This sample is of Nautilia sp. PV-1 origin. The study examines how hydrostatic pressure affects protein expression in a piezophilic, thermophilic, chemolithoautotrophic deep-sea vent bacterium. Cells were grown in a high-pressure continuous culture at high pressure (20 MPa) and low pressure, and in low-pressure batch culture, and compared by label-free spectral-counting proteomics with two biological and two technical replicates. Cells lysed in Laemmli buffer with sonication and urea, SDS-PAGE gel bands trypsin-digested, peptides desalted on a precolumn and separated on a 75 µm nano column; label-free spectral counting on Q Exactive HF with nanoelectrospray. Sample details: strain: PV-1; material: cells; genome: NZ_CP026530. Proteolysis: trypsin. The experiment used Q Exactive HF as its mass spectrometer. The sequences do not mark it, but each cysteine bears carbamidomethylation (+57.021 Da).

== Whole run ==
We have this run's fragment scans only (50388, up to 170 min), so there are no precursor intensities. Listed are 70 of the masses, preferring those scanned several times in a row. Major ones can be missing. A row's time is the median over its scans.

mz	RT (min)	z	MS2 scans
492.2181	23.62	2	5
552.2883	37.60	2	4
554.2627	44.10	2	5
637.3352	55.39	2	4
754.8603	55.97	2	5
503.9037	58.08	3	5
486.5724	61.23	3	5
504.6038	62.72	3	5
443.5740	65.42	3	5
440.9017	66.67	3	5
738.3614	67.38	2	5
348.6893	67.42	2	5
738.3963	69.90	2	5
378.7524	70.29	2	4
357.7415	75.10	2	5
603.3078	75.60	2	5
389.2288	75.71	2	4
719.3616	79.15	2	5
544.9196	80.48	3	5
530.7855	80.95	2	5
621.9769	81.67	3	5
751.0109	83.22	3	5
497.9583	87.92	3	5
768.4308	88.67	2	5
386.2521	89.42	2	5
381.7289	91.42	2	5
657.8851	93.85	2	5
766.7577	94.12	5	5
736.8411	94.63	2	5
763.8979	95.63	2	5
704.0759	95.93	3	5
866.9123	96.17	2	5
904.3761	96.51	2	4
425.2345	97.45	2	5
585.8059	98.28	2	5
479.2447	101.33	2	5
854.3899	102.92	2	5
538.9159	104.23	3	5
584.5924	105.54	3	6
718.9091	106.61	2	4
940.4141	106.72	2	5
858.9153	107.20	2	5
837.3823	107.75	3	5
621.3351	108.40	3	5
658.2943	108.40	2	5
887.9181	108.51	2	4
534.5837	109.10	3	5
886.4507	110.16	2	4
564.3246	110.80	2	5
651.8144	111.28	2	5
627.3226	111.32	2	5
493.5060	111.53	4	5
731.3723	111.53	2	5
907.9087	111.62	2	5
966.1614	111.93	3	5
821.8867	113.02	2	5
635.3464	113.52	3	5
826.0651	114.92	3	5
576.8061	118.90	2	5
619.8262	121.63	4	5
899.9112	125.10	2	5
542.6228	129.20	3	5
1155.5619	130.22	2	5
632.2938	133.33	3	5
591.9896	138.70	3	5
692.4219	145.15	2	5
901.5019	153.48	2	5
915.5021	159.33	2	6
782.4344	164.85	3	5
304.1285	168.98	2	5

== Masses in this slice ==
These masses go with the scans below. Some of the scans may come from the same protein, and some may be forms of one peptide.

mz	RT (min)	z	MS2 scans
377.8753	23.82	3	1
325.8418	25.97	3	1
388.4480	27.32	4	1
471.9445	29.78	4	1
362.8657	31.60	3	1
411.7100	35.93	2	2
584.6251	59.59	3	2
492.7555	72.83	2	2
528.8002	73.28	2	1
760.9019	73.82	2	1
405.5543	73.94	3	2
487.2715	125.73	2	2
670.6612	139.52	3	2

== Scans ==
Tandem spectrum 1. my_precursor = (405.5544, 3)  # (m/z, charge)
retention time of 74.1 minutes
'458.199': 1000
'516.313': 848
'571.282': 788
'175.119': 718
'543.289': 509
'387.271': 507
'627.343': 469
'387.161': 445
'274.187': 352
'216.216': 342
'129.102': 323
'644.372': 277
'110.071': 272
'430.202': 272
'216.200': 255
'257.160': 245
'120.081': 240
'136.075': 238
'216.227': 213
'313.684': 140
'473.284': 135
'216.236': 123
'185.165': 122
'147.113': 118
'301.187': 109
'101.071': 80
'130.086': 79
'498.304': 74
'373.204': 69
Ions assigned: {"y1 +R": 175.119, "y2 +V": 274.187, "y3 +I": 387.271, "y4 +E": 516.313, "y5 +Q": 644.372, "b3 +DRD": 387.161, "b4 +A": 458.199, "b5 +L": 571.282, "y2-NH3": 257.160, "y4-H2O": 498.304, "y5-NH3": 627.343, "y5-H2O 2+": 313.684, "a4": 430.202, "a5": 543.289, "immonium Q": 101.071}
Plausible peptides:
#1 DRDALQEIVR [confident]
From: Dihydroorotase (pyrC, B9L714, Nautilia profundicola)

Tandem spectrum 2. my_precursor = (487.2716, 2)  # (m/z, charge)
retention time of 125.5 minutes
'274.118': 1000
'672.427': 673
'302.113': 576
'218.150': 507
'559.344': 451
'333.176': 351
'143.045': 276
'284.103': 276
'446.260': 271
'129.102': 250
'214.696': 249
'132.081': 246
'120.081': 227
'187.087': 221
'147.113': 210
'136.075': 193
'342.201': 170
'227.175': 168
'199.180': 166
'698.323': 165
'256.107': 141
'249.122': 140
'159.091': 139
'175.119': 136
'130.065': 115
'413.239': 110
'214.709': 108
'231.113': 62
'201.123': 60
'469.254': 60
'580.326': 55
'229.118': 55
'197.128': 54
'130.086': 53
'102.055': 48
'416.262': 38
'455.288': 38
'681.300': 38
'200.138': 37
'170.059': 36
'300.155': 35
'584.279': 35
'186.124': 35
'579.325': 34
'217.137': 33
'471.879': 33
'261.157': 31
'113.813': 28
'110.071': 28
Ions assigned: {"y1 +K": 147.113, "y2 +A": 218.150, "y3 +D": 333.176, "y4 +I": 446.260, "y5 +L": 559.344, "y6 +I": 672.427, "b2 +DW": 302.113, "y1-H2O": 129.102, "y1-NH3": 130.086, "y2-H2O": 200.138, "y2-NH3": 201.123, "b2-H2O": 284.103, "a2": 274.118, "int IL-CO": 199.180, "int IL": 227.175, "int ID": 229.118, "int IDA": 300.155, "int LID": 342.201, "int LIDA": 413.239, "int ILID": 455.288, "immonium W": 159.091}
Plausible peptides:
#1 DWILIDAK [confident]
From: Large ribosomal subunit protein uL13 (rplM, B9L611, Nautilia profundicola)

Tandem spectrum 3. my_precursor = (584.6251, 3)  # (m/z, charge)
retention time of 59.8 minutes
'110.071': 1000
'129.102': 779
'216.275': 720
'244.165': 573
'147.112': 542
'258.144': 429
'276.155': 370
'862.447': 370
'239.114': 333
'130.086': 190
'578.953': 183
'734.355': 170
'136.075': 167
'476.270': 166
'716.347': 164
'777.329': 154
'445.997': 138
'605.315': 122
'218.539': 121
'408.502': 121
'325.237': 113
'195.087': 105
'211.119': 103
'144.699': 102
Ions assigned: {"y1 +K": 147.112, "y2 +E": 276.155, "y4 +TV": 476.270, "y5 +E": 605.315, "y6 +E": 734.355, "y7 +K": 862.447, "b2 +HT": 239.114, "b7": 777.329, "y1-H2O": 129.102, "y1-NH3": 130.086, "y2-H2O": 258.144, "y6-H2O": 716.347, "a2": 211.119, "precursor-NH3 3+": 578.953, "immonium H": 110.071, "immonium Y": 136.075}
Plausible peptides:
#1 HTGYFGNLKEETVEK [confident]
From: Large ribosomal subunit protein uL13 (rplM, B9L611, Nautilia profundicola)

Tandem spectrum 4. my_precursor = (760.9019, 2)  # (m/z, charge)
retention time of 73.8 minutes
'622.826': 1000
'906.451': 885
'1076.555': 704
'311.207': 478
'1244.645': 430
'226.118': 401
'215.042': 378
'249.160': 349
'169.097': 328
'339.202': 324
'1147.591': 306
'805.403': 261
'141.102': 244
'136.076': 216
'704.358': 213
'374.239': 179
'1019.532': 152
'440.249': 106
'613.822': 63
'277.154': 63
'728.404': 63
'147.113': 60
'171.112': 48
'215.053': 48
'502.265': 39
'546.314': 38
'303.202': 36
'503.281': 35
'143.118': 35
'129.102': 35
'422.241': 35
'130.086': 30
Ions assigned: {"y1 +K": 147.113, "y3 +GV": 303.202, "y4 +A": 374.239, "y5 +E": 503.281, "y7 +NS": 704.358, "y8 +T": 805.403, "y9 +T": 906.451, "y10 +I": 1019.532, "y11 +G": 1076.555, "y12 +A": 1147.591, "y13 +P": 1244.645, "y13 2+": 622.826, "b2 +LY": 277.154, "b5 +PAG": 502.265, "y1-H2O": 129.102, "y1-NH3": 130.086, "y13-H2O 2+": 613.822, "a2": 249.160, "int PA-CO": 141.102, "int GI-CO": 143.118, "int PA": 169.097, "int GI": 171.112, "int PAG": 226.118, "int PAGI": 339.202, "int PAGIT": 440.249, "immonium Y": 136.076}
Plausible peptides:
#1 LYPAGITTNSEAGVK [confident]
From: Dihydroorotase (pyrC, B9L714, Nautilia profundicola)

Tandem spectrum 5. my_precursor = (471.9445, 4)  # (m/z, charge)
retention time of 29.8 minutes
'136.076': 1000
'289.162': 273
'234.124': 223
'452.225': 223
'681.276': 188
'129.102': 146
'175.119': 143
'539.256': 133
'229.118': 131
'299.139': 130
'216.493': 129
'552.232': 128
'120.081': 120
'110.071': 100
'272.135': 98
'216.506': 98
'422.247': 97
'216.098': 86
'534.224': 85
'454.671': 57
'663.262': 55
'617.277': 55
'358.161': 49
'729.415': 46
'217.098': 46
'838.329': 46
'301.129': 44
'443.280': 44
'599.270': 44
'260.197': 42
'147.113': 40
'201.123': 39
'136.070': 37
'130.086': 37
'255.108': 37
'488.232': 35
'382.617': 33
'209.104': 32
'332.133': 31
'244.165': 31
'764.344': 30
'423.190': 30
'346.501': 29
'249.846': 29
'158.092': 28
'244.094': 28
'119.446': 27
Ions assigned: no ion series assigned
Plausible peptides: unidentified

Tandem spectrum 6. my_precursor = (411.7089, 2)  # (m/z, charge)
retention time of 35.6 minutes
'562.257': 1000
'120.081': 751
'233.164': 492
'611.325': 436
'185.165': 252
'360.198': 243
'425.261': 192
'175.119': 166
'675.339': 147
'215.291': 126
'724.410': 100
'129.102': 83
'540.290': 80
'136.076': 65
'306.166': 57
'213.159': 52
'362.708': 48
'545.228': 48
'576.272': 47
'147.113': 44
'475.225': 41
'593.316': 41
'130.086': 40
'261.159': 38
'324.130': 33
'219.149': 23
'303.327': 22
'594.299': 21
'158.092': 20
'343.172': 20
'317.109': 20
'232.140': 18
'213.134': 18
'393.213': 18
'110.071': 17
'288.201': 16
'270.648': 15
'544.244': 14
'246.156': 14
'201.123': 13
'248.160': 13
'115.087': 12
Ions assigned: {"y1 +R": 175.119, "y2 +A": 246.156, "y3 +N": 360.198, "y4 +D": 475.225, "y5 +S": 562.257, "y6 +I": 675.339, "b2 +FI": 261.159, "y1-NH3": 158.092, "y3-NH3": 343.172, "y5-H2O": 544.244, "y5-NH3": 545.228, "a2": 233.164, "int IS": 201.123, "int SDN": 317.109, "immonium F": 120.081}
Plausible peptides:
#1 FISDNAR [confident]
From: Dihydroorotase (pyrC, B9L714, Nautilia profundicola)
Likely interfering peptide: VIADHIR [z=2] - b2 213.159, y2 288.201, y3 425.261, y4 540.290, y5 611.325, y6 724.410

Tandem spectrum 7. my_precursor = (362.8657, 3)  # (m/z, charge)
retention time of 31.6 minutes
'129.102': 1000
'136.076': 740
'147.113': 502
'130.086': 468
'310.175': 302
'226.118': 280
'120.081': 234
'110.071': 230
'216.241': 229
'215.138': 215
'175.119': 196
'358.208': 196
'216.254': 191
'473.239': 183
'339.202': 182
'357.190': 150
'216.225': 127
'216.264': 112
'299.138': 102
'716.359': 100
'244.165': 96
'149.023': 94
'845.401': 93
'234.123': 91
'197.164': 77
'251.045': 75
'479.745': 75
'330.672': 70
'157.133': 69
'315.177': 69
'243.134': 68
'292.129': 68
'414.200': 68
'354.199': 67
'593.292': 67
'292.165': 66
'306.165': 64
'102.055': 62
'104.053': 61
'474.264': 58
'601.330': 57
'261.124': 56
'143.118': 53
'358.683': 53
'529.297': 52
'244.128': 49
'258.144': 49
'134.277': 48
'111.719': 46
Ions assigned: {"y1 +K": 147.113, "y2 +Y": 310.175, "y3 +Y": 473.239, "y4 +K": 601.330, "y5 +D": 716.359, "y5 2+": 358.683, "y6 +E": 845.401, "y7 2+ +L": 479.745, "y1-H2O": 129.102, "y1-NH3": 130.086, "y2-H2O": 292.165, "y6-H2O 2+": 414.200, "b3-NH3": 354.199, "precursor-NH3 3+": 357.190, "immonium E": 102.055, "immonium Y": 136.076}
Plausible peptides:
#1 KLEDKYYK [confident]
From: Large ribosomal subunit protein uL13 (rplM, B9L611, Nautilia profundicola)

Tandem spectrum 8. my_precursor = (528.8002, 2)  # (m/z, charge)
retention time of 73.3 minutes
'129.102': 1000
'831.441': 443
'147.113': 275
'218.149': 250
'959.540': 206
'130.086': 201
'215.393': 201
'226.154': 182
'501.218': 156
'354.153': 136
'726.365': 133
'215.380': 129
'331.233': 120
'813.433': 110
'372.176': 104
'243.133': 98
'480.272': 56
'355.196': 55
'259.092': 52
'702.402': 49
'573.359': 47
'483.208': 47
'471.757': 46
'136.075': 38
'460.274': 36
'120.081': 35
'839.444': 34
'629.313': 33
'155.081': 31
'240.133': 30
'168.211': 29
Ions assigned: {"y1 +K": 147.113, "y2 +A": 218.149, "y3 +I": 331.233, "y4 +E": 460.274, "y5 +I": 573.359, "y6 +E": 702.402, "y7 +E": 831.441, "y8 +K": 959.540, "y8 2+": 480.272, "b2 +PK": 226.154, "b3 +E": 355.196, "b6 +EIE": 726.365, "b7 +I": 839.444, "y1-H2O": 129.102, "y1-NH3": 130.086, "y7-H2O": 813.433, "y8-NH3 2+": 471.757, "int EI": 243.133, "int EE": 259.092, "int EEI": 372.176, "int EEIE": 501.218}
Plausible peptides:
#1 PKEEIEIAK [confident]
From: DUF1049 domain-containing protein (NAMH_0048, B9L782, Nautilia profundicola)

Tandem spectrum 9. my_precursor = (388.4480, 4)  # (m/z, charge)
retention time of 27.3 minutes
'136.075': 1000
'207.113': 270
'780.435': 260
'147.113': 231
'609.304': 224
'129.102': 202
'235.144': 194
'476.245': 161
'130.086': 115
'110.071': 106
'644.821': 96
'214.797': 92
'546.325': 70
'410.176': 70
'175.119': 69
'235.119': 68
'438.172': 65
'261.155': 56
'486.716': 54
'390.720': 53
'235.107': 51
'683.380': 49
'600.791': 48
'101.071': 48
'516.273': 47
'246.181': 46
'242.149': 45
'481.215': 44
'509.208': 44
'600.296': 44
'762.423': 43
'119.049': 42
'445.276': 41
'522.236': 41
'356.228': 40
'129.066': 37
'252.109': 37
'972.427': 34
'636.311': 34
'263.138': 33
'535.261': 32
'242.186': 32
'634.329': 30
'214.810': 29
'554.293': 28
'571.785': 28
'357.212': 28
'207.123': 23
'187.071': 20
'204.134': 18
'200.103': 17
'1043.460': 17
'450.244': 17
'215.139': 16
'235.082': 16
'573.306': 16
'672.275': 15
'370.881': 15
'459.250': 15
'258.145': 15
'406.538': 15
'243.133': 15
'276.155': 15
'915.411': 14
Ions assigned: {"y1 +K": 147.113, "y2 +V": 246.181, "y4 +AQ": 445.276, "y5 +T": 546.325, "y6 +H": 683.380, "y7 +P": 780.435, "y7 2+": 390.720, "y8 2+ +H": 459.250, "y9 2+ +N": 516.273, "y11 2+ +GE": 609.304, "y11 3+": 406.538, "y12 2+ +A": 644.821, "b2 +VY": 263.138, "y1-H2O": 129.102, "y1-NH3": 130.086, "y3-H2O": 356.228, "y3-NH3": 357.212, "y7-H2O": 762.423, "y8-H2O 2+": 450.244, "y10-H2O 2+": 571.785, "y11-H2O 2+": 600.296, "y11-NH3 2+": 600.791, "y12-NH3 2+": 636.311, "a2": 235.144, "int AG": 129.066, "int GE": 187.071, "int AQ": 200.103, "int YA-CO": 207.113, "int HP-CO": 207.123, "int YA": 235.107, "int HP": 235.119, "int NH": 252.109, "int GENH": 438.172, "int PHTAQ": 535.261, "int PHTAQV": 634.329, "immonium Q": 101.071, "immonium H": 110.071, "immonium Y": 136.075}
Plausible peptides:
#1 VYAGENHPHTAQVK [confident]
From: Large ribosomal subunit protein uL13 (rplM, B9L611, Nautilia profundicola)

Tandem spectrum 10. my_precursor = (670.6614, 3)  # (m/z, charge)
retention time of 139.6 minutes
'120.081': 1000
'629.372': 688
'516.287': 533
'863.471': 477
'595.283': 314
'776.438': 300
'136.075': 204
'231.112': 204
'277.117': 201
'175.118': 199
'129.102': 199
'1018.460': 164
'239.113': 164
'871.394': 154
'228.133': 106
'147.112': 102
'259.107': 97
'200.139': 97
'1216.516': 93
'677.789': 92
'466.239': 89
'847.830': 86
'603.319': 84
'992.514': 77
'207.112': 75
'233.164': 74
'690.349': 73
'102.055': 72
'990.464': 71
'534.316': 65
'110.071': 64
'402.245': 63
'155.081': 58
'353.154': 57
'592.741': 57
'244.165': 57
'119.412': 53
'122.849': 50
Ions assigned: no ion series assigned
Plausible peptides: no reliable match

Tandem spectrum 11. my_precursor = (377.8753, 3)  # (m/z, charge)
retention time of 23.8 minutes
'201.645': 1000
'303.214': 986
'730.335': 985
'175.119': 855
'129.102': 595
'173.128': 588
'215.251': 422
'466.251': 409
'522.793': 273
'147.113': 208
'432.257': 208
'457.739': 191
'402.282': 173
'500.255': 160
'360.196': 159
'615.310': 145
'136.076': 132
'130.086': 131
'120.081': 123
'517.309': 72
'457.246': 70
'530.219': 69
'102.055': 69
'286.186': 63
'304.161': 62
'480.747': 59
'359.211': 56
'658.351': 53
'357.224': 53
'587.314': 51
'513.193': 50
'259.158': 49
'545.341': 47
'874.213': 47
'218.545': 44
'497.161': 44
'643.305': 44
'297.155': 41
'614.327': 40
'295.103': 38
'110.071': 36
Ions assigned: {"y1 +R": 175.119, "y2 +K": 303.214, "y3 +V": 402.282, "y3 2+": 201.645, "y4 +D": 517.309, "y4 2+": 259.158, "y7 2+ +REE": 466.251, "y8 2+ +I": 522.793, "b3 +SIR": 357.224, "b5 +EE": 615.310, "b6 +D": 730.335, "y2-NH3": 286.186, "y7-H2O 2+": 457.246, "y7-NH3 2+": 457.739, "a2": 173.128, "a5": 587.314, "int REED": 530.219, "immonium E": 102.055}
Plausible peptides:
#1 SIREEDVKR [confident]
From: Large ribosomal subunit protein uL13 (rplM, B9L611, Nautilia profundicola)

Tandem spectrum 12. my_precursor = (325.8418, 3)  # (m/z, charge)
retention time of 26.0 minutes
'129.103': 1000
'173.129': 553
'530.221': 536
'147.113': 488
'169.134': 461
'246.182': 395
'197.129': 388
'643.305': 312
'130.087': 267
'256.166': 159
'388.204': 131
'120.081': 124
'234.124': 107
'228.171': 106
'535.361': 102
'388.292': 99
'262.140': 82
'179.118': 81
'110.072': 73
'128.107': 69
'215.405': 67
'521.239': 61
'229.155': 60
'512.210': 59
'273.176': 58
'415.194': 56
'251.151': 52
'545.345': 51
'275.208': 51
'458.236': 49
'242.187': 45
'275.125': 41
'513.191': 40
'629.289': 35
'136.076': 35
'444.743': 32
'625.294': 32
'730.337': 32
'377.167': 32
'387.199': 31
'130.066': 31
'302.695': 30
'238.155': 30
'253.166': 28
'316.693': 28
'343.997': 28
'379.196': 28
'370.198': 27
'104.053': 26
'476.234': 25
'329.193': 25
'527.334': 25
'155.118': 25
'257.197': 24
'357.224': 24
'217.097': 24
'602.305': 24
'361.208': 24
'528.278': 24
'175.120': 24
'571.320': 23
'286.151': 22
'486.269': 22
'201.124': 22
Compared with scan 11, this peptide measures about 156.10 Da lighter. Recurring here: that scan's b3 and b6. Moved by the same mass, divided by the ion's charge: scan 11's y2 to 147.113 (y1 here), y3 to 246.182 (y2 here), y4 to 361.208 (y3 here), y7 2+ to 388.204 (y6 2+ here), y8 2+ to 444.743 (y7 2+ here).
Ions assigned: {"y1 +K": 147.113, "y2 +V": 246.182, "y3 +D": 361.208, "y6 2+ +REE": 388.204, "y7 2+ +I": 444.743, "b2 +SI": 201.124, "b3 +R": 357.224, "b3 2+": 179.118, "b4 +E": 486.269, "b6 +ED": 730.337, "y1-H2O": 129.103, "y1-NH3": 130.087, "y2-H2O": 228.171, "y2-NH3": 229.155, "y6-H2O 2+": 379.196, "a2": 173.129, "int REE": 415.194, "int IREE": 528.278, "int REED": 530.221}
Plausible peptides:
#1 SIREEDVK [confident]
From: Large ribosomal subunit protein uL13 (rplM, B9L611, Nautilia profundicola)

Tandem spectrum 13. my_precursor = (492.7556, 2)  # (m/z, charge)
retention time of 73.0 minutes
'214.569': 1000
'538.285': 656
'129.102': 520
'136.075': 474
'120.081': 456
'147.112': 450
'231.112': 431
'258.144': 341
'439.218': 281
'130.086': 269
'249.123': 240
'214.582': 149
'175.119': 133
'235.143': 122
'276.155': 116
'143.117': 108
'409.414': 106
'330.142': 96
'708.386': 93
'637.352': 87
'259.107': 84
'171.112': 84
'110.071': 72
Ions assigned: {"y1 +K": 147.112, "y2 +E": 276.155, "y3 +Y": 439.218, "y4 +V": 538.285, "y5 +V": 637.352, "y6 +A": 708.386, "y1-H2O": 129.102, "y1-NH3": 130.086, "y2-H2O": 258.144, "b2-H2O": 259.107, "b3-H2O": 330.142, "a2": 249.123, "int AV-CO": 143.117, "int AV": 171.112, "immonium F": 120.081, "immonium Y": 136.075}
Plausible peptides:
#1 EFAVVYEK [confident]
From: Dihydroorotase (pyrC, B9L714, Nautilia profundicola)

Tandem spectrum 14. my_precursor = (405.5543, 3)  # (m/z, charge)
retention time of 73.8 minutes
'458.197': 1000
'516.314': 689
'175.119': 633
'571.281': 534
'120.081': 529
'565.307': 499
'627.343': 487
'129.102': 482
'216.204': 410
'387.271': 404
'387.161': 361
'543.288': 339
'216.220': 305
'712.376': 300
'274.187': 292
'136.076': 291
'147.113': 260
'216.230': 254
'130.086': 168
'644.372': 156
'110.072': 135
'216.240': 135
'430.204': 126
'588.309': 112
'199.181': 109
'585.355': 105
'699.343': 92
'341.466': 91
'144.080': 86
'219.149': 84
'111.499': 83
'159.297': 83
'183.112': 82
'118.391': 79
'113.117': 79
Same precursor as scan 1 and at about the same time. Shared peaks include that scan's b3, b4, b5, y1, y2, y3, y4 and y5.
Ions assigned: {"y1 +R": 175.119, "y2 +V": 274.187, "y3 +I": 387.271, "y4 +E": 516.314, "y5 +Q": 644.372, "b3 +DRD": 387.161, "b4 +A": 458.197, "b5 +L": 571.281, "b6 +Q": 699.343, "y5-NH3": 627.343, "a4": 430.204, "a5": 543.288}
Plausible peptides:
#1 DRDALQEIVR [confident]
From: Dihydroorotase (pyrC, B9L714, Nautilia profundicola)

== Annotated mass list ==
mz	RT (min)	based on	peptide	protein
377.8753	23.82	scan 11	SIREEDVKR	rplM
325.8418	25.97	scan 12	SIREEDVK	rplM
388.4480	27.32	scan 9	VYAGENHPHTAQVK	rplM
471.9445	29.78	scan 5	no label	-
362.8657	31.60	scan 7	KLEDKYYK	rplM
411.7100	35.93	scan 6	FISDNAR	pyrC
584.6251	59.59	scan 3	HTGYFGNLKEETVEK	rplM
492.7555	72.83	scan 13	EFAVVYEK	pyrC
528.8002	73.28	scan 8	PKEEIEIAK	DUF1049 domain-containing protein (B9L782)
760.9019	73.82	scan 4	LYPAGITTNSEAGVK	pyrC
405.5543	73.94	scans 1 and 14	DRDALQEIVR	pyrC
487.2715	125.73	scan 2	DWILIDAK	rplM
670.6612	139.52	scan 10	no label	-

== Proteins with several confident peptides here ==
- Scans 1, 4, 6, 13 and 14: 4 peptides of Dihydroorotase (pyrC, B9L714, Nautilia profundicola). These scans cover residues 92-106, 141-148, 214-223 and 274-280 of its 324 residues.
- Scans 2, 3, 7, 9, 11 and 12: 6 peptides of Large ribosomal subunit protein uL13 (rplM, B9L611, Nautilia profundicola). These scans cover residues 6-22, 70-92 and 125-138 of its 140 residues.